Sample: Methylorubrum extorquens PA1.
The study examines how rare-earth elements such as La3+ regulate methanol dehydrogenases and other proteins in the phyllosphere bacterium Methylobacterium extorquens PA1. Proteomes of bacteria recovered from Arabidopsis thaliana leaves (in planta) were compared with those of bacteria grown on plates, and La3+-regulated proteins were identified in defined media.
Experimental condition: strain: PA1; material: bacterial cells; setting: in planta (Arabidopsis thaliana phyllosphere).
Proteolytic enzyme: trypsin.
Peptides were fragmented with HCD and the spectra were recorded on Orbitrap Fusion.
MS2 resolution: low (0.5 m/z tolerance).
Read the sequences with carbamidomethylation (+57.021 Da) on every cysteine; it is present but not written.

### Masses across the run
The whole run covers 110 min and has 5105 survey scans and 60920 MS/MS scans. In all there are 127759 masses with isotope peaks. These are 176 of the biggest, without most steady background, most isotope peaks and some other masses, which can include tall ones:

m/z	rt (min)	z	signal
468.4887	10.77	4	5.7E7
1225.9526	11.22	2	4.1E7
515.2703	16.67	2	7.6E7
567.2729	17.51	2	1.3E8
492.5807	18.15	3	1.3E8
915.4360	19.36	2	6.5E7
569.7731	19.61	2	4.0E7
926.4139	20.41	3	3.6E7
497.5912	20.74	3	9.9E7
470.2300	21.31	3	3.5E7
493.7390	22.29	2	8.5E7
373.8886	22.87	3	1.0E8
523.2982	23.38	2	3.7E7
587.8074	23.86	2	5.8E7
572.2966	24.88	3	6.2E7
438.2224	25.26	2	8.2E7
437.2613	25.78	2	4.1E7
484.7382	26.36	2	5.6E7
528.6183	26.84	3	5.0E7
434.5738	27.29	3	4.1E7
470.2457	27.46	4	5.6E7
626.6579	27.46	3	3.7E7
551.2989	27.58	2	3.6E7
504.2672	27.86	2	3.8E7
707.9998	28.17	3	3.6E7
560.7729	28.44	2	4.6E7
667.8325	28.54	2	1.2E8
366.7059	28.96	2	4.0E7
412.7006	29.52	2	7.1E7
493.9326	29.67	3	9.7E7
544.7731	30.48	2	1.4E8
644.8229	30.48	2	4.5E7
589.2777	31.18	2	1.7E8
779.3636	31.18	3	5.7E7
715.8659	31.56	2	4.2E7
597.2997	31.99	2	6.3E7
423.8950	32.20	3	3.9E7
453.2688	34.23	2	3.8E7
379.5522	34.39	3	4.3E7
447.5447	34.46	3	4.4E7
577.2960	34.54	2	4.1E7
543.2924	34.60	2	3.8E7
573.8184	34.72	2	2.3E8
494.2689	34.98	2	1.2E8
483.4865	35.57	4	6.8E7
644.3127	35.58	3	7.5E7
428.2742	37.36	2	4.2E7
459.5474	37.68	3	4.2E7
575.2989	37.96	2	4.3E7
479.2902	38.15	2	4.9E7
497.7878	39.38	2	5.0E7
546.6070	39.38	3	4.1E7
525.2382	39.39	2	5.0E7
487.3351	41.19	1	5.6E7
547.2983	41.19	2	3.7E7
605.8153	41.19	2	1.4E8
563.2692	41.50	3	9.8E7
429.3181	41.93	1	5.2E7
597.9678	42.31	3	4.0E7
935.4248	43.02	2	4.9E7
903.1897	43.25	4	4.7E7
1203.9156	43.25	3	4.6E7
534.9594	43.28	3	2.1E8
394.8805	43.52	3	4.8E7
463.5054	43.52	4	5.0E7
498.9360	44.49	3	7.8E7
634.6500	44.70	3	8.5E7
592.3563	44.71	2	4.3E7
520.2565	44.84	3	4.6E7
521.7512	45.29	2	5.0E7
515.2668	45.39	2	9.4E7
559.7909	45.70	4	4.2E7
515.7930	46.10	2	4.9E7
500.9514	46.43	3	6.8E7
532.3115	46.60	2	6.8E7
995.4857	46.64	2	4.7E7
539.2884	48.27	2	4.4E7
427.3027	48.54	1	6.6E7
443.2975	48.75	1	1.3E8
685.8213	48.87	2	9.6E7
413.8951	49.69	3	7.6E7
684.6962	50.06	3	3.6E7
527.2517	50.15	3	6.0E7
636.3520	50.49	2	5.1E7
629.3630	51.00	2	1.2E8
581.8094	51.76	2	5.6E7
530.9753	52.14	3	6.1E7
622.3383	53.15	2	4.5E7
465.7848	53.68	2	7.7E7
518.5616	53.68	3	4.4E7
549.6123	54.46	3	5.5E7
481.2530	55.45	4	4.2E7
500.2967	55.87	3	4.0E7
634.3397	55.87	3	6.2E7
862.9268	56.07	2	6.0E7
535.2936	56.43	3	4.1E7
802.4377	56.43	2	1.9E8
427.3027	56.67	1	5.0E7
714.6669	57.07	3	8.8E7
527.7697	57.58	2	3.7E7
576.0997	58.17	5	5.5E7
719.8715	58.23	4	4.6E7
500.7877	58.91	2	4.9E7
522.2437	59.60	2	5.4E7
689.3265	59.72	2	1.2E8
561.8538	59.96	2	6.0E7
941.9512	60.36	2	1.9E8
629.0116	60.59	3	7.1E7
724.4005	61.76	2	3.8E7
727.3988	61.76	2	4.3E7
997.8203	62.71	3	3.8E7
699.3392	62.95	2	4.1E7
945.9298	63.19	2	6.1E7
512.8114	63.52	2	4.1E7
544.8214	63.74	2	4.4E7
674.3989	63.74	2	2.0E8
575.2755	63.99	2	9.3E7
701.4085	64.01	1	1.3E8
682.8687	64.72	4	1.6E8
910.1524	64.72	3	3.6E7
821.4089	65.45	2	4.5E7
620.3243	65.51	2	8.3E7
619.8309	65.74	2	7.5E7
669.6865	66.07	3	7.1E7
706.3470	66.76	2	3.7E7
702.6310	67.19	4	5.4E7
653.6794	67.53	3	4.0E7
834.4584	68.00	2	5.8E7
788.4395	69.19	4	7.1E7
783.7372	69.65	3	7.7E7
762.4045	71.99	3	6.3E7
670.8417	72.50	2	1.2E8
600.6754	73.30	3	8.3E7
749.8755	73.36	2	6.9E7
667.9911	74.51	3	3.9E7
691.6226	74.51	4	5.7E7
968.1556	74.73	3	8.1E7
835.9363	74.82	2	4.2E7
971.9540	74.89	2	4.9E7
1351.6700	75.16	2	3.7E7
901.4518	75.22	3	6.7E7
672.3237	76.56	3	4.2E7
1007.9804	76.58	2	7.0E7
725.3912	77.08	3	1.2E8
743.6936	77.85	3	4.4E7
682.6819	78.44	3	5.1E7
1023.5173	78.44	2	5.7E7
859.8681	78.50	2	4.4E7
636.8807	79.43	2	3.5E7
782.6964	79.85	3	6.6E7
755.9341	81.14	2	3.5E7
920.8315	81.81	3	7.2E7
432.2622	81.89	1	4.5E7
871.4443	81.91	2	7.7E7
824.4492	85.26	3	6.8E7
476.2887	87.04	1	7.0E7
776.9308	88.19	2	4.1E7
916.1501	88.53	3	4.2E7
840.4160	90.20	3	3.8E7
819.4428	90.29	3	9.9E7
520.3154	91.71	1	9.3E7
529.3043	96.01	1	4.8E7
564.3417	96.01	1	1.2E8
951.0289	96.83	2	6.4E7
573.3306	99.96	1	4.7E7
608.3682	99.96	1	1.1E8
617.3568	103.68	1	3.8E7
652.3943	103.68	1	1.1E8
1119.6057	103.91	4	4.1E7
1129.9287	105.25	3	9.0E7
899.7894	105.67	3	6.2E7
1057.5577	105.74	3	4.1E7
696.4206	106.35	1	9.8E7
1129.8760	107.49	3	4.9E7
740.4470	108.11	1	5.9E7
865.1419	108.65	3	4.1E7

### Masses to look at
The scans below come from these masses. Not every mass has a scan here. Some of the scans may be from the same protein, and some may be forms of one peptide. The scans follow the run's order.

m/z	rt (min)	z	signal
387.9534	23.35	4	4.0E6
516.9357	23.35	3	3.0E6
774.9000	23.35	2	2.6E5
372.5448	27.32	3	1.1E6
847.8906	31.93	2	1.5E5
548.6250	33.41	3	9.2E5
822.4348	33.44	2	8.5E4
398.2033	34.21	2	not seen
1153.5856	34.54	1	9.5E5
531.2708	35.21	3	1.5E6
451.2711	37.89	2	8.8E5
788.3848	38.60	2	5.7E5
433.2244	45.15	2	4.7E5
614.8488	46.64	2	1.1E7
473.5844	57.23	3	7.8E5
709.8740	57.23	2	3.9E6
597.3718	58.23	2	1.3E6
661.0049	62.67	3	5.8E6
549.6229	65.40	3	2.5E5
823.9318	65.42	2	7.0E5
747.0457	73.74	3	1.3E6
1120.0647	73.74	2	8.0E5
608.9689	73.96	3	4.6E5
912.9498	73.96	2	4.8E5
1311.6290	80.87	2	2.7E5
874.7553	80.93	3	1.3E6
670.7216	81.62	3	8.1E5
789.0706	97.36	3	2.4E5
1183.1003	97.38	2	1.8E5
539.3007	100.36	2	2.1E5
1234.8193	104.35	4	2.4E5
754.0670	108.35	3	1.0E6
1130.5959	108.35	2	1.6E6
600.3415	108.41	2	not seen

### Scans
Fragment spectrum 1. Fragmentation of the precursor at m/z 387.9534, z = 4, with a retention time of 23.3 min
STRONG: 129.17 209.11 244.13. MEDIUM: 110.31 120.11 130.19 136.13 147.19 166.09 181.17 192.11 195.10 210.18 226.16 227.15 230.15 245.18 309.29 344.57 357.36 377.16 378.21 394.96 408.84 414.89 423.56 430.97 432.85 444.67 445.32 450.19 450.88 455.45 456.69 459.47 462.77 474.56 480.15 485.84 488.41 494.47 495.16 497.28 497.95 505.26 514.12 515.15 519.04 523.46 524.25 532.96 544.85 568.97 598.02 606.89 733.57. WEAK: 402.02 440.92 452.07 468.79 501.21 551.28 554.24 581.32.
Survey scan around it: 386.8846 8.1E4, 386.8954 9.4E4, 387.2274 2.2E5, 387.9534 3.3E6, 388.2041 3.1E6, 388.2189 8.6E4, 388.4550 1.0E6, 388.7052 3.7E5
Peak assignments: 147.19 y1, 244.13 y2, 357.36 y3, 733.57 y6, 514.12 y9(2+), 606.89 y11(2+), 450.88 y12(3+), 129.17 b2, 408.84 b9(2+), 459.47 b10(2+), 226.16 y2-H2O, 523.46 b11(2+) or b6, 110.31 immonium H, 120.11 immonium F
Likeliest peptide: GAAHGEVGHTQFLPK
Confidence: 0.99
Alternative assignments: -

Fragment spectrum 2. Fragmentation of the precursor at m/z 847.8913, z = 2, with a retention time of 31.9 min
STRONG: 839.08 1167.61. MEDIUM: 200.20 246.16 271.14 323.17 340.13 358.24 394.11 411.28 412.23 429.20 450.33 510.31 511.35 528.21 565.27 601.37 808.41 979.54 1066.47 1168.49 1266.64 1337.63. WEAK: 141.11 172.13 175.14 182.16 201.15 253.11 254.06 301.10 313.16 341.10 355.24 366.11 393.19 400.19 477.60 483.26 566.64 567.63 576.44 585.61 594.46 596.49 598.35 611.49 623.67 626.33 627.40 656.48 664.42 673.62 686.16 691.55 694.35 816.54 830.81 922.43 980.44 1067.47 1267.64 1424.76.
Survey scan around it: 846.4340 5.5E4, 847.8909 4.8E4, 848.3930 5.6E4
Peak assignments: 175.14 y1, 246.16 y2, 393.19 y3, 450.33 y4, 565.27 y5, 694.35 y6, 808.41 y7, 922.43 y8, 979.54 y9, 1066.47 y10, 1167.61 y11, 1266.64 y12, 1337.63 y13, 1424.76 y14, 200.20 b2, 271.14 b3, 358.24 b4, 429.20 b5, 528.21 b6, 182.16 b2-H2O, 253.11 b3-H2O, 254.06 b3-NH3, 340.13 b4-H2O, 411.28 b5-H2O, 412.23 b5-NH3, 510.31 b6-H2O, 611.49 b7-H2O, 172.13 a2, 601.37 a7, 839.08 parent-H2O(2+), 980.44 y9 M+1, 1067.47 y10 M+1, 1168.49 y11 M+1, 1267.64 y12 M+1
Likeliest peptide: QAASAVTSGNNEDGFAR
Confidence: 0.99
Alternative assignments: -

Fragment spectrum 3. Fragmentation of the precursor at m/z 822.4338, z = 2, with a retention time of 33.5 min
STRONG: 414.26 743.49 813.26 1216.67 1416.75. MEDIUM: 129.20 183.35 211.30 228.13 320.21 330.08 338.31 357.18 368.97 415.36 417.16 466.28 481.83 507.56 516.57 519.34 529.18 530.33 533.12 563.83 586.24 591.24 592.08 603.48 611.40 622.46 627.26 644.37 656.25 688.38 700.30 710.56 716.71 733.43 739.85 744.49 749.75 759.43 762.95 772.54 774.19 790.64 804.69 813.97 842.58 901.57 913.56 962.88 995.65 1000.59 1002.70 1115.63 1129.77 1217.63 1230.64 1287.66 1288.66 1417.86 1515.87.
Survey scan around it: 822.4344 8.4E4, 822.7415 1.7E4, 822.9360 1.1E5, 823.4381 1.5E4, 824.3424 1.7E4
Peak assignments: 414.26 y4, 529.18 y5, 743.49 y7, 842.58 y8, 913.56 y9, 1000.59 y10, 1129.77 y11, 1216.67 y12, 1287.66 y13, 1416.75 y14, 1515.87 y15, 228.13 b2, 357.18 b3, 644.37 b6, 901.57 b9, 1002.70 b10, 1115.63 b11, 1230.64 b12, 211.30 b2-NH3, 627.26 b6-NH3, 813.26 parent-H2O(2+), 415.36 y4 M+1, 744.49 y7 M+1, 1217.63 y12 M+1, 1288.66 y13 M+1, 1417.86 y14 M+1
Likeliest peptide: KVEASESAVTIDAPAR
Confidence: 0.99
Alternative assignments: -

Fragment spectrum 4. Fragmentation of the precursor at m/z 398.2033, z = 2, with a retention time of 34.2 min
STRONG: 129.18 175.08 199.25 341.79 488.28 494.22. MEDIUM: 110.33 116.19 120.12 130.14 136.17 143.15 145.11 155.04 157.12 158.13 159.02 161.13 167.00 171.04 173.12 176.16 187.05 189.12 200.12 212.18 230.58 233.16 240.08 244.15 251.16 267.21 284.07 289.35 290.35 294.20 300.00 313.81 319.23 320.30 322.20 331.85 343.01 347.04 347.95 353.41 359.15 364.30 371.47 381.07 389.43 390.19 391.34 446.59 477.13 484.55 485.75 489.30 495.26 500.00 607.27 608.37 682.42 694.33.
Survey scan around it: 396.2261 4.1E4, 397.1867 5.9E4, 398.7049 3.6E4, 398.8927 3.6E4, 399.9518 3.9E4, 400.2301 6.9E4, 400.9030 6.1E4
Peak assignments: 175.08 y1, 347.04 y3, 494.22 y4, 607.27 y5, 694.33 y6, 189.12 b2, 157.12 y1-H2O, 477.13 y4-NH3, 171.04 b2-H2O, 284.07 b3-H2O, 161.13 a2, 389.43 parent-H2O(2+), 120.12 immonium F, 495.26 y4 M+1
Likeliest peptide: TSIFGDR
Confidence: 0.99
Alternative assignments: -

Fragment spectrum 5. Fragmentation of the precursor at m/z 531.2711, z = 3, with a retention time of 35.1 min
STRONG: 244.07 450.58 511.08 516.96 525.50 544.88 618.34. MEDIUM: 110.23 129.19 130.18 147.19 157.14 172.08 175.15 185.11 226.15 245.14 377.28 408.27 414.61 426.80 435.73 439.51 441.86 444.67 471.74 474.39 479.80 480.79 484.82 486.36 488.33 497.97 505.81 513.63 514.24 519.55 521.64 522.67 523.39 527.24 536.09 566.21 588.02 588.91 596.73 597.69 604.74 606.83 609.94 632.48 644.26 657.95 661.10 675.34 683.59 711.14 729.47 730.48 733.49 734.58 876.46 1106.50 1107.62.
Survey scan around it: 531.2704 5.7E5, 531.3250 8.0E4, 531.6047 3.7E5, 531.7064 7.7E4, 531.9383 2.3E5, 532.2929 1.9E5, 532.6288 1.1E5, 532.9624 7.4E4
Compared with scan 1, this peptide measures about 43.01 Da heavier. Recurring here: scan 1's y1, y2, y6, y9(2+) and y11(2+). Shifted by that mass: scan 1's b2 to 172.08.
Peak assignments: 147.19 y1, 244.07 y2, 632.48 y5, 733.49 y6, 435.73 y7(2+), 514.24 y9(2+), 606.83 y11(2+), 711.14 y13(2+), 474.39 y13(3+), 172.08 b2, 566.21 b6, 544.88 b11(2+), 618.34 b12(2+), 129.19 y1-H2O, 486.36 y4-H2O, 471.74 b10-H2O(2+), 450.58 b13(3+) or y12(3+), 525.50 parent-H2O(3+), 110.23 immonium H, 734.58 y6 M+1
Likeliest peptide: (carb)-GAAHGEVGHTQFLPK
Confidence: 0.75
Alternative assignments: -

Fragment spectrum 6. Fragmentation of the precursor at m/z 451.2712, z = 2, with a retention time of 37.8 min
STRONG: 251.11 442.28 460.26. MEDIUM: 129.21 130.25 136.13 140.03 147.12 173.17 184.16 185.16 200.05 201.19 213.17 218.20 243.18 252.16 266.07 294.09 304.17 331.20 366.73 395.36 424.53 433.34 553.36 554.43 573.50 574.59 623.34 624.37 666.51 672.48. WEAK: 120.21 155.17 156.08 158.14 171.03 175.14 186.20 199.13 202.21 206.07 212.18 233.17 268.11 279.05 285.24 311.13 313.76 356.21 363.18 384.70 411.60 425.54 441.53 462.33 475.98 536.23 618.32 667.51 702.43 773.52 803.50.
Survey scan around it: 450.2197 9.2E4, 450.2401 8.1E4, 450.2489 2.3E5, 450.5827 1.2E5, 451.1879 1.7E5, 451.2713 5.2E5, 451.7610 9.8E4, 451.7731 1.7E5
Peak assignments: 147.12 y1, 218.20 y2, 331.20 y3, 460.26 y4, 573.50 y5, 672.48 y6, 773.52 y7, 129.21 y1-H2O, 200.05 y2-H2O, 212.18 b2-H2O, 213.17 b2-NH3, 311.13 b3-H2O, 553.36 b5-H2O, 554.43 b5-H2O M+1, 574.59 y5 M+1
Likeliest peptide: QTVIELAK
Confidence: 0.99
Alternative assignments: -

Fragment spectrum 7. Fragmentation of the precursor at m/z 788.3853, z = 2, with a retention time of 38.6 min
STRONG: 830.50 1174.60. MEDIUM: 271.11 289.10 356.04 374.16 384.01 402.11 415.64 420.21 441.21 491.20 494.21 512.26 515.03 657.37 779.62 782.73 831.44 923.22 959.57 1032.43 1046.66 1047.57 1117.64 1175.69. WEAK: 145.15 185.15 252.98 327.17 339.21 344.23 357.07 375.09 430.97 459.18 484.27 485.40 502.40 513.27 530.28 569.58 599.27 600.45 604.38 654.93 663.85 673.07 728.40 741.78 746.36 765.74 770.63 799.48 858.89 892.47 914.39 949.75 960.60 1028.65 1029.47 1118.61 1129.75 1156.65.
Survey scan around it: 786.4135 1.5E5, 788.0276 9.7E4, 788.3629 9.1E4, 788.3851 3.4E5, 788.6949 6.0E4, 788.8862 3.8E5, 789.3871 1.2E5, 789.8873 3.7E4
Peak assignments: 420.21 y4, 491.20 y5, 604.38 y6, 830.50 y8, 415.64 y8(2+), 959.57 y9, 1046.66 y10, 1117.64 y11, 1174.60 y12, 673.07 y14(2+), 145.15 b2, 289.10 b4, 402.11 b5, 459.18 b6, 530.28 b7, 746.36 b9, 1028.65 y10-H2O, 1029.47 y10-NH3, 515.03 y10-H2O(2+), 271.11 b4-H2O, 441.21 b6-H2O, 512.26 b7-H2O, 599.27 b8-H2O, 728.40 b9-H2O, 374.16 a5, 502.40 a7, 779.62 parent-H2O(2+), 513.27 b7-H2O M+1, 831.44 y8 M+1, 960.60 y9 M+1, 1047.57 y10 M+1, 1118.61 y11 M+1, 1175.69 y12 M+1
Likeliest peptide: SGSGIGASEPEIAASSR
Confidence: 0.99
Alternative assignments: -

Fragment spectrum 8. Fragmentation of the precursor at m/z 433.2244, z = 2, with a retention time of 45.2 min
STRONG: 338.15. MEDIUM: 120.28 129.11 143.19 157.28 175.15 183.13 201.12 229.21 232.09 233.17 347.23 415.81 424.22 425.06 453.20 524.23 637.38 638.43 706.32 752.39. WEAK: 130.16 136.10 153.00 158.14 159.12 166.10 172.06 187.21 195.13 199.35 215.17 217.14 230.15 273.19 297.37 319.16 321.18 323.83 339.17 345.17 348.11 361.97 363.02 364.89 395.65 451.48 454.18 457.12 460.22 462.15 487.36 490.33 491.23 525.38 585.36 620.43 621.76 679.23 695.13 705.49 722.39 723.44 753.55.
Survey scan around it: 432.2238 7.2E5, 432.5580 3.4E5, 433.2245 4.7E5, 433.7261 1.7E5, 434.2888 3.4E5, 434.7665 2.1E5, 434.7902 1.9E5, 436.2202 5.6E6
Peak assignments: 175.15 y1, 338.15 y2, 453.20 y3, 524.23 y4, 637.38 y5, 319.16 y5(2+), 752.39 y6, 229.21 b2, 321.18 y2-NH3, 201.12 a2, 424.22 parent-H2O(2+), 136.10 immonium Y, 454.18 y3 M+1, 525.38 y4 M+1, 638.43 y5 M+1, 753.55 y6 M+1
Likeliest peptide: LDIADYR
Confidence: 0.99
Alternative assignments: -

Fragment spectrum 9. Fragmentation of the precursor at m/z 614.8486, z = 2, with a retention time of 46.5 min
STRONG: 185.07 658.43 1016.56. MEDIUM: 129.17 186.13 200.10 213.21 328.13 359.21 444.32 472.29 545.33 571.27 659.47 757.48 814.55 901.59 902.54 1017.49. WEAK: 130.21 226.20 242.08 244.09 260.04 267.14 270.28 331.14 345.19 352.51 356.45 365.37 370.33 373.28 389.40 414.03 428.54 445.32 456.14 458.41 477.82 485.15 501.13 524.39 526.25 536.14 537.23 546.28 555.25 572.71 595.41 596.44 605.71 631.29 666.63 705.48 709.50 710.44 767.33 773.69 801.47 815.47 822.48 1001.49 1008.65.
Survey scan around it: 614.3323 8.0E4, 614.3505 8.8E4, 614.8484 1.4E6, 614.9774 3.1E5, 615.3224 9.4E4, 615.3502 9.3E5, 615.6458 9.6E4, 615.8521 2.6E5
Peak assignments: 444.32 y4, 545.33 y5, 658.43 y6, 757.48 y7, 814.55 y8, 901.59 y9, 1016.56 y10, 213.21 b2, 328.13 b3, 472.29 b5, 571.27 b6, 185.07 a2, 445.32 y4 M+1, 546.28 y5 M+1, 659.47 y6 M+1, 815.47 y8 M+1, 902.54 y9 M+1, 1017.49 y10 M+1
Likeliest peptide: LVDSGVLTPATR
Confidence: 0.99
Alternative assignments: -

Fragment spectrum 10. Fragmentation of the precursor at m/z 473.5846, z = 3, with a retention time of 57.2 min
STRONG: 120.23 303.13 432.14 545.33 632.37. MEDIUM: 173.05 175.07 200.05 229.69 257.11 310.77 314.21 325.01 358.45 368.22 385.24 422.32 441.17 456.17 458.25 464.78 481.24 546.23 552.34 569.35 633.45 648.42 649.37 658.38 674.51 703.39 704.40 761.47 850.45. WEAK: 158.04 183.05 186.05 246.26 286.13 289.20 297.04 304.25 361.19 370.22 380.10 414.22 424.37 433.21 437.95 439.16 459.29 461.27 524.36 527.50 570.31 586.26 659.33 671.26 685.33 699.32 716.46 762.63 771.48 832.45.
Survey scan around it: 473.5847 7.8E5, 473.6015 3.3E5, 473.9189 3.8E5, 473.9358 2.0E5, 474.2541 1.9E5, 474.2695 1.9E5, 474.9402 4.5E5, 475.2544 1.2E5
Peak assignments: 175.07 y1, 303.13 y2, 432.14 y3, 545.33 y4, 632.37 y5, 703.39 y6, 850.45 y7, 674.51 y12(2+), 200.05 b2, 314.21 b3, 456.17 b5, 569.35 b6, 716.46 b7, 437.95 b9(2+), 158.04 y1-NH3, 414.22 y3-H2O, 685.33 y6-H2O, 832.45 y7-H2O, 183.05 b2-NH3, 297.04 b3-NH3, 699.32 b7-NH3, 286.13 a3 or y2-NH3, 385.24 b4 or b8-H2O(2+), 120.23 immonium F, 433.21 y3 M+1, 546.23 y4 M+1, 570.31 b6 M+1, 633.45 y5 M+1, 704.40 y6 M+1
Likeliest peptide: AQNAALFASIEQR
Confidence: 0.99
Alternative assignments: -

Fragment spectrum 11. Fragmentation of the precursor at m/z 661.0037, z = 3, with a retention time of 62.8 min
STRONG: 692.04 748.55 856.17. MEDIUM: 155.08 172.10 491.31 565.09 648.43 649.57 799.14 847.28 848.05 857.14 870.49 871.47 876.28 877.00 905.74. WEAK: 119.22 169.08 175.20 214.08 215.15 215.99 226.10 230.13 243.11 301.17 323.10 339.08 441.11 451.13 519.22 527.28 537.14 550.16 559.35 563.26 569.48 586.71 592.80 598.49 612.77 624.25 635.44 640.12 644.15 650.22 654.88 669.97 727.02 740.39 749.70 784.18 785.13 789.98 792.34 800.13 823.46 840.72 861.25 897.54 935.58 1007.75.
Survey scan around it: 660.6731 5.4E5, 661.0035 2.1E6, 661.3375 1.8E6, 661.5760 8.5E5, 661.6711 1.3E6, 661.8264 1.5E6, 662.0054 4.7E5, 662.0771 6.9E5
Peak assignments: 175.20 y1, 491.31 y3, 563.26 y9(2+), 612.77 y10(2+), 648.43 y11(2+), 692.04 y12(2+), 748.55 y13(2+), 799.14 y14(2+), 856.17 y15(2+), 905.74 y16(2+), 172.10 b2, 823.46 y6-NH3, 789.98 y14-H2O(2+), 155.08 b2-NH3, 740.39 b8-NH3, 243.11 a3
Likeliest peptide: GNVNTLSAVATLAYDCRR
Confidence: 0.99
Alternative assignments: -

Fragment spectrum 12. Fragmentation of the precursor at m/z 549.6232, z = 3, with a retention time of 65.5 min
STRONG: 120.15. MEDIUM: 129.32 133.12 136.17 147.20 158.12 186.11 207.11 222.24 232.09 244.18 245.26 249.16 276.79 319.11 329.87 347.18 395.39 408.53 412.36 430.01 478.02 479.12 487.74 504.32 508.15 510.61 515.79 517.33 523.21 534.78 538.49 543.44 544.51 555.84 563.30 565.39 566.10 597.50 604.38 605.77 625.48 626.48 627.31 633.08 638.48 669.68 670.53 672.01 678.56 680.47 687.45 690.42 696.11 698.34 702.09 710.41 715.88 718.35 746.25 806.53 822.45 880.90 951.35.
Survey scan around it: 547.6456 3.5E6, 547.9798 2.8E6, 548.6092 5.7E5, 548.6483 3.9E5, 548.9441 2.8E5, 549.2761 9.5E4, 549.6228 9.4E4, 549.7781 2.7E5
Peak assignments: 147.20 y1, 565.39 y5, 678.56 y6, 806.53 y7, 746.25 y13(2+), 244.18 b2, 158.12 b3(2+), 625.48 b5, 120.15 immonium F, 136.17 immonium Y
Likeliest peptide: RSAYFTDQLYAALK
Confidence: 0.95
Alternative assignments: -

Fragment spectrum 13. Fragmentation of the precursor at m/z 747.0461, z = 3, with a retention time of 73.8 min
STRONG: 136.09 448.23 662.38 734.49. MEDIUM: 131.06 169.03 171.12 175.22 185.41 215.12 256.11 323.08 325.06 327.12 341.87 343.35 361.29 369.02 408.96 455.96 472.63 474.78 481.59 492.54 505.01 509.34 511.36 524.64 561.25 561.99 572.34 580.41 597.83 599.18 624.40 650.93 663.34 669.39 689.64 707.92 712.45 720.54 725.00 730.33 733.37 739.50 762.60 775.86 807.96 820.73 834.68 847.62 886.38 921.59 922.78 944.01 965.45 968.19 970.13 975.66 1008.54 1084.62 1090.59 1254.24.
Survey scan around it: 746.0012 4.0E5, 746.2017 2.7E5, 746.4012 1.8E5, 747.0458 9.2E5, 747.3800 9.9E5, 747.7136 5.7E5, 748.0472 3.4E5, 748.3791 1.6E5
Peak assignments: 175.22 y1, 361.29 y3, 448.23 y4, 561.25 y5, 662.38 y6, 733.37 y7, 834.68 y8, 921.59 y9, 256.11 b3, 327.12 b4, 669.39 b8, 975.66 b21(2+), 720.54 y14-H2O(2+), 509.34 b6-H2O, 580.41 b7-H2O, 131.06 a2, 1084.62 y10 or y22(2+), 136.09 immonium Y, 663.34 y6 M+1
Likeliest peptide: ASPASLAALANTSYSTATISADR
Confidence: 0.99
Alternative assignments: -

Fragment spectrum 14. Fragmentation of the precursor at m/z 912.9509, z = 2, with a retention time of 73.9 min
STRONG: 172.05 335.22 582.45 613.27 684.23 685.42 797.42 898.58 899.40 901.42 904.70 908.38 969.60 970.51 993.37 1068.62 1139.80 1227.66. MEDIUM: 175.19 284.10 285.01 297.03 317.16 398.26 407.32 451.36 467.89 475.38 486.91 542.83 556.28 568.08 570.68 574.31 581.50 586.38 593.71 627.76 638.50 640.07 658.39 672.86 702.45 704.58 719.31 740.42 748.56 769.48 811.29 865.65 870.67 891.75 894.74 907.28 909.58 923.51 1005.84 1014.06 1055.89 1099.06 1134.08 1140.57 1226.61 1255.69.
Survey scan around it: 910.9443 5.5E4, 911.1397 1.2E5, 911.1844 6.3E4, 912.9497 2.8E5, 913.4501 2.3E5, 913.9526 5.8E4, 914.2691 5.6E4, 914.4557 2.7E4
Against scan 11, this peptide measures about 156.10 Da lighter. The peaks in common include that scan's b2 and y1. Moved by the same mass, divided by the ion's charge: that scan's y3 to 335.22 (y2 here), y11(2+) to 570.68 (y10(2+) here).
Peak assignments: 175.19 y1, 335.22 y2, 613.27 y4, 684.23 y5, 797.42 y6, 898.58 y7, 969.60 y8, 1068.62 y9, 1139.80 y10, 570.68 y10(2+), 1226.61 y11, 172.05 b2, 317.16 y2-H2O, 658.39 a7
Likeliest peptide: GNVNTLSAVATLAYDCR
Confidence: 0.99
Alternative assignments: -

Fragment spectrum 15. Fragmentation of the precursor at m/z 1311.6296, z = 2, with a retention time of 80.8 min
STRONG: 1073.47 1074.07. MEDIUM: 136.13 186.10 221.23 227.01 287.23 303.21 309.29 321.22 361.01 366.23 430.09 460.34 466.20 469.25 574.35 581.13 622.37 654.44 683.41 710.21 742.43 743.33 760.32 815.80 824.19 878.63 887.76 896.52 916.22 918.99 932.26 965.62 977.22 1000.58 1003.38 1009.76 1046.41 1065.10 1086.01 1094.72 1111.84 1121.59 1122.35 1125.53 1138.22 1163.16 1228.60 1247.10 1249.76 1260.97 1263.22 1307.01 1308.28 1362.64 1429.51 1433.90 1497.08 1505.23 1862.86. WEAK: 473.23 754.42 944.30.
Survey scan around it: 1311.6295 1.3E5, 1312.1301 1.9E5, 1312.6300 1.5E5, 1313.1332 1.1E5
Peak assignments: 303.21 y2, 466.20 y3, 622.37 y5, 878.63 y8, 1121.59 y10, 1249.76 y11, 1362.64 y12, 1433.90 y13, 1862.86 y17, 932.26 y17(2+), 1073.47 y20(2+), 186.10 b3, 574.35 b6, 760.32 b8, 1046.41 y9-H2O, 460.34 b5-NH3, 742.43 b8-H2O, 321.22 a4, 136.13 immonium Y
Likeliest peptide: GAGYQPGEPNFAAIQGWNAAGVYQR
Confidence: 0.99
Alternative assignments: -

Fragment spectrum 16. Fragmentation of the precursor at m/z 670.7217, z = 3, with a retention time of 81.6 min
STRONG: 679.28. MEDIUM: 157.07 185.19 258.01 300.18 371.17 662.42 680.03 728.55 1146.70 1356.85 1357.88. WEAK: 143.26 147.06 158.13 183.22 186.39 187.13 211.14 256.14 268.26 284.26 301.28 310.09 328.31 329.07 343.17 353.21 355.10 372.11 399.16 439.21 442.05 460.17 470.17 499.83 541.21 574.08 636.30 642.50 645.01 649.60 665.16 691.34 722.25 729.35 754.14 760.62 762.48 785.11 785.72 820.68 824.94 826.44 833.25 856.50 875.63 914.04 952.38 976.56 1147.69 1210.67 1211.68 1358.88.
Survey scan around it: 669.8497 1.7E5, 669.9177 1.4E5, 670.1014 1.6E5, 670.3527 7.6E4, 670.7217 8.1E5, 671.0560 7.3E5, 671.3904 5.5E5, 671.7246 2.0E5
Peak assignments: 147.06 y1, 691.34 y6, 762.48 y7, 875.63 y8, 976.56 y9, 1146.70 y11, 574.08 y11(2+), 1356.85 y13, 679.28 y13(2+), 728.55 y14(2+), 785.11 y15(2+), 820.68 y16(2+), 185.19 b2, 300.18 b3, 371.17 b4, 353.21 b4-H2O, 636.30 b7-H2O, 157.07 a2, 665.16 parent-H2O(3+), 372.11 b4 M+1, 1147.69 y11 M+1, 1357.88 y13 M+1
Likeliest peptide: ALDAALVPIGLTLADKDSVK
Confidence: 0.99
Alternative assignments: -

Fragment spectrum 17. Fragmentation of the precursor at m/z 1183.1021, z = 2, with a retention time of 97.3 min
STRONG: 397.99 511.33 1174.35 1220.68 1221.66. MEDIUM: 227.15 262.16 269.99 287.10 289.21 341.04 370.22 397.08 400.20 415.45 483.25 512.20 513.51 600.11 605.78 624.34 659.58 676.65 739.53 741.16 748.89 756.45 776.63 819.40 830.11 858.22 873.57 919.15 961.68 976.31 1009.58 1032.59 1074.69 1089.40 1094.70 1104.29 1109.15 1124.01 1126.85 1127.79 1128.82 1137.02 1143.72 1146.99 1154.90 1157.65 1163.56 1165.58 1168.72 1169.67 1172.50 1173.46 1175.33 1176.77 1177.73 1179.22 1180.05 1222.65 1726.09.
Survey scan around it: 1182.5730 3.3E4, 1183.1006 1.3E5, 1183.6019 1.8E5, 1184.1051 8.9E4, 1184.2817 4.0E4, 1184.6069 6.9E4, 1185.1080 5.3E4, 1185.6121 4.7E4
Peak assignments: 289.21 y3, 659.58 y6, 873.57 y8, 1220.68 y11, 976.31 y17(2+), 287.10 b3, 415.45 b4, 756.45 b7, 1032.59 b9, 513.51 y5-H2O, 269.99 b3-NH3, 397.08 b4-H2O, 511.33 b5-NH3, 624.34 b6-NH3, 739.53 b7-NH3, 1127.79 b10-H2O, 1174.35 parent-H2O(2+), 512.20 b5-NH3 M+1, 1128.82 b10-H2O M+1, 1221.66 y11 M+1
Likeliest peptide: QSAQLLDFEIPYSVDQIEAAK
Confidence: 0.99
Alternative assignments: -

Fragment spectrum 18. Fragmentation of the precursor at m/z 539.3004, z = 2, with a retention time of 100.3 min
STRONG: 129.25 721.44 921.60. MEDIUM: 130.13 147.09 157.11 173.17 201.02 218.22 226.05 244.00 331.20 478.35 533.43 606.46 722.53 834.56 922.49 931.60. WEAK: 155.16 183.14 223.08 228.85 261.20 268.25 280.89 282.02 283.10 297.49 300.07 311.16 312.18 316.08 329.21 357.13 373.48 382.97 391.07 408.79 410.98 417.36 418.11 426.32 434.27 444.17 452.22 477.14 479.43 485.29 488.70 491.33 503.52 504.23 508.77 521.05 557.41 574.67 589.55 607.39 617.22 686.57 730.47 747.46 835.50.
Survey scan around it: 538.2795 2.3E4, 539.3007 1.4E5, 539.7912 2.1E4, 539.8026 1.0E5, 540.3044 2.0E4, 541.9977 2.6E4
Peak assignments: 147.09 y1, 218.22 y2, 331.20 y3, 478.35 y4, 606.46 y5, 721.44 y6, 834.56 y7, 921.60 y8, 157.11 b1, 747.46 b6, 931.60 b8, 226.05 b2-H2O, 730.47 b6-NH3, 329.21 a3, 129.25 a1 or y1-H2O, 479.43 y4 M+1, 607.39 y5 M+1, 722.53 y6 M+1, 835.50 y7 M+1, 922.49 y8 M+1
Likeliest peptide: (carb)-LSLDQFLAK
Confidence: 0.85
Alternative assignments: -

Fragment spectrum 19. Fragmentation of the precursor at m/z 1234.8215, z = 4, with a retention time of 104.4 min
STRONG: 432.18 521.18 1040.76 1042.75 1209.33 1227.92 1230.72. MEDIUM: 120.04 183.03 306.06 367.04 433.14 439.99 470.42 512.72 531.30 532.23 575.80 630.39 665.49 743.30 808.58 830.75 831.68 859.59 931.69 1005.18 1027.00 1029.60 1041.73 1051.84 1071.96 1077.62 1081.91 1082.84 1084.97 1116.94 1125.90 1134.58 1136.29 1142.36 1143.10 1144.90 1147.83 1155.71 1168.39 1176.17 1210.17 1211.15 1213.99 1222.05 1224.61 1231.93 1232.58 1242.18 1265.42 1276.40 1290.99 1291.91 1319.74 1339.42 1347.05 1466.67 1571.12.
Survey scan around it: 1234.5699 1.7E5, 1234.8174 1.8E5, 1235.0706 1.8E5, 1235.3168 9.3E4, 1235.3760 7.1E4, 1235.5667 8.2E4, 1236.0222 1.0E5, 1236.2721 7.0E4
Peak assignments: -
Likeliest peptide: not identified

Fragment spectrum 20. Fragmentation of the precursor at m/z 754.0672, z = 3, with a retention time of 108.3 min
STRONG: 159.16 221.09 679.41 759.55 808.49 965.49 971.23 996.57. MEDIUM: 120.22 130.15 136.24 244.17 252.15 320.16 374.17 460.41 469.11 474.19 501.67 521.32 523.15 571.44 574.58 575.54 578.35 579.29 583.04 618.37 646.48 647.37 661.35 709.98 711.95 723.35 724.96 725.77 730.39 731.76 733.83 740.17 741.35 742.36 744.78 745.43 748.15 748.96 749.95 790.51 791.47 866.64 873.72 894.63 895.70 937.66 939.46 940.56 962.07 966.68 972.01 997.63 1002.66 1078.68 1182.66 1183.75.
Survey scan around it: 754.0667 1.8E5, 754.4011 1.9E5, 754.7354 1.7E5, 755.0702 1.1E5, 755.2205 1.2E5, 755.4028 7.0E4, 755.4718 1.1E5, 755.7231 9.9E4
Peak assignments: 374.17 y4, 521.32 y5, 578.35 y6, 679.41 y7, 808.49 y8, 939.46 y9, 996.57 y10, 1182.66 y11, 971.23 y19(2+), 221.09 b2, 320.16 b3, 571.44 b6, 894.63 b9, 965.49 b10, 1078.68 b11, 130.15 y1-NH3, 962.07 y19-H2O(2+), 661.35 b13(2+) or y7-H2O, 748.15 parent-H2O(3+), 120.22 immonium F, 159.16 immonium W, 579.29 y6 M+1, 940.56 y9 M+1, 966.68 b10 M+1, 997.63 y10 M+1, 1183.75 y11 M+1
Likeliest peptide: YGVPPGPLLAIWGMETGFGAVK
Confidence: 0.99
Alternative assignments: -

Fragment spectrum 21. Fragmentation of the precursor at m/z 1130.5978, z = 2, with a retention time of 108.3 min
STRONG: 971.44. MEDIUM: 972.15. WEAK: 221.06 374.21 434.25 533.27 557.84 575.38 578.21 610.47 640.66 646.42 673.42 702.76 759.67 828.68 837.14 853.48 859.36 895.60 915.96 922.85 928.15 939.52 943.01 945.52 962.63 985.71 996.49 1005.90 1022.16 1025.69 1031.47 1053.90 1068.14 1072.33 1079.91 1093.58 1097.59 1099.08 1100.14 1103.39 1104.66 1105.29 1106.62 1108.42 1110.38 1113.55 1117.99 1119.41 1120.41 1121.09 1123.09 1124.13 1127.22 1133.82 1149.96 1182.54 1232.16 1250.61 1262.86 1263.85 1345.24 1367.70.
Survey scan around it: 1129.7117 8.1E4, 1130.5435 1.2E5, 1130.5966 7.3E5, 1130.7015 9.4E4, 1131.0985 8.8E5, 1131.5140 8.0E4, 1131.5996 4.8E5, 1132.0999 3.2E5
Same neutral mass as scan 20, at another charge and at about the same time. Shared peaks include that scan's y4, y6, y10, y11 and y19(2+).
Peak assignments: 374.21 y4, 578.21 y6, 996.49 y10, 1182.54 y11, 971.44 y19(2+)
Likeliest peptide: YGVPPGPLLAIWGMETGFGAVK
Confidence: 0.90
Alternative assignments: -

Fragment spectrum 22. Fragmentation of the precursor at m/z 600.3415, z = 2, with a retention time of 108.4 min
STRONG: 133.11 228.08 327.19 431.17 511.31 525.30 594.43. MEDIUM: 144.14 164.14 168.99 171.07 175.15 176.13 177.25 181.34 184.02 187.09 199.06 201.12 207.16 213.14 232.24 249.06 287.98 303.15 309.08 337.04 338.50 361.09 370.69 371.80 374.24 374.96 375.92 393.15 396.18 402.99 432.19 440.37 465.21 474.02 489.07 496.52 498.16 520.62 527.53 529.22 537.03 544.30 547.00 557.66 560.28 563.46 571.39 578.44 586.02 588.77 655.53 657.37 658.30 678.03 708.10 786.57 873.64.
Peak assignments: 175.15 y1, 232.24 y2, 361.09 y3, 873.64 y8, 228.08 b2, 327.19 b3, 440.37 b4
Likeliest peptide: QVVLVDKGEGR
Confidence: 0.50
Alternative assignments: -

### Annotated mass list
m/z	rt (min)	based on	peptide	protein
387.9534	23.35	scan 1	GAAHGEVGHTQFLPK	Putative lytic murein transglycosylase (A0A2N9AWJ9)
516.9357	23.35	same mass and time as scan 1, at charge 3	GAAHGEVGHTQFLPK	Putative lytic murein transglycosylase (A0A2N9AWJ9)
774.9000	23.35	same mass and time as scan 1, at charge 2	GAAHGEVGHTQFLPK	Putative lytic murein transglycosylase (A0A2N9AWJ9)
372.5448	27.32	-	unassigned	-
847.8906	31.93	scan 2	QAASAVTSGNNEDGFAR	Cof-type HAD-IIB family hydrolase (A0AAX3WCF3)
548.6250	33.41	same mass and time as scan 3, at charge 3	KVEASESAVTIDAPAR	Quinoprotein dehydrogenase-associated SoxYZ-like carrier (A0AAX3WK80)
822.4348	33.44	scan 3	KVEASESAVTIDAPAR	Quinoprotein dehydrogenase-associated SoxYZ-like carrier (A0AAX3WK80)
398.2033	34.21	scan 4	TSIFGDR	Quinoprotein dehydrogenase-associated SoxYZ-like carrier (A0AAX3WK80)
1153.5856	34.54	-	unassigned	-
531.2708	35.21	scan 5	(carb)-GAAHGEVGHTQFLPK (uncertain)	Putative lytic murein transglycosylase (A0A2N9AWJ9), if the peptide is right
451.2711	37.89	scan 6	QTVIELAK	ilvE
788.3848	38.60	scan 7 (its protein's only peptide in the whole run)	SGSGIGASEPEIAASSR	ygfU (rests on one peptide)
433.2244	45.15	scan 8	LDIADYR	ilvE
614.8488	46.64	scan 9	LVDSGVLTPATR	Putative lytic murein transglycosylase (A0A2N9AWJ9)
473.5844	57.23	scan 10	AQNAALFASIEQR	Putative lytic murein transglycosylase (A0A2N9AWJ9)
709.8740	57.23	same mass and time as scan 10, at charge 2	AQNAALFASIEQR	Putative lytic murein transglycosylase (A0A2N9AWJ9)
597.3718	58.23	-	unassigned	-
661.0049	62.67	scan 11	GNVNTLSAVATLAYDCRR	Putative lytic murein transglycosylase (A0A2N9AWJ9)
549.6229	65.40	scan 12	RSAYFTDQLYAALK	Putative lytic murein transglycosylase (A0A2N9AWJ9)
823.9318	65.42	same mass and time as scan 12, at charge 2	RSAYFTDQLYAALK	Putative lytic murein transglycosylase (A0A2N9AWJ9)
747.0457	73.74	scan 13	ASPASLAALANTSYSTATISADR	Putative lytic murein transglycosylase (A0A2N9AWJ9)
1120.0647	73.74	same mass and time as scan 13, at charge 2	ASPASLAALANTSYSTATISADR	Putative lytic murein transglycosylase (A0A2N9AWJ9)
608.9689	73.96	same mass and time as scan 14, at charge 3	GNVNTLSAVATLAYDCR	Putative lytic murein transglycosylase (A0A2N9AWJ9)
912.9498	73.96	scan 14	GNVNTLSAVATLAYDCR	Putative lytic murein transglycosylase (A0A2N9AWJ9)
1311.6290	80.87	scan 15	GAGYQPGEPNFAAIQGWNAAGVYQR	Putative lytic murein transglycosylase (A0A2N9AWJ9)
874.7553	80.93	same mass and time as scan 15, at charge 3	GAGYQPGEPNFAAIQGWNAAGVYQR	Putative lytic murein transglycosylase (A0A2N9AWJ9)
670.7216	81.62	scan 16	ALDAALVPIGLTLADKDSVK	Quinoprotein dehydrogenase-associated SoxYZ-like carrier (A0AAX3WK80)
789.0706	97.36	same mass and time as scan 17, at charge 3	QSAQLLDFEIPYSVDQIEAAK	ilvE
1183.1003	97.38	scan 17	QSAQLLDFEIPYSVDQIEAAK	ilvE
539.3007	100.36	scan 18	(carb)-LSLDQFLAK	Putative lytic murein transglycosylase (A0A2N9AWJ9)
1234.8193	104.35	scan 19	unassigned	-
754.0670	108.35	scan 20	YGVPPGPLLAIWGMETGFGAVK	Putative lytic murein transglycosylase (A0A2N9AWJ9)
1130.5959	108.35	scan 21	YGVPPGPLLAIWGMETGFGAVK	Putative lytic murein transglycosylase (A0A2N9AWJ9)
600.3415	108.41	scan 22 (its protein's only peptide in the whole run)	QVVLVDKGEGR (uncertain)	Efflux RND transporter periplasmic adaptor subunit (A0AAX3WI23), if the peptide is right (rests on one peptide)

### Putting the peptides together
- Scans 1, 9, 10, 11, 12, 13, 14, 15, 18, 20 and 21: 10 peptides of Putative lytic murein transglycosylase (TK0001_5122, A0A2N9AWJ9, Methylorubrum extorquens). These scans cover residues 52-74, 81-89, 104-196 and 229-253 of its 265 residues. Scan 5 may belong here too.
- Scans 3, 4 and 16: 3 peptides of Quinoprotein dehydrogenase-associated SoxYZ-like carrier (KEC54_10080, A0AAX3WK80, Methylorubrum extorquens). These scans cover residues 42-84 of its 271 residues.
- Scans 6, 8 and 17: 3 peptides of Branched-chain-amino-acid aminotransferase (ilvE, A0A1P8QTZ3, Methylorubrum extorquens). These scans cover residues 63-83, 141-147 and 222-229 of its 295 residues.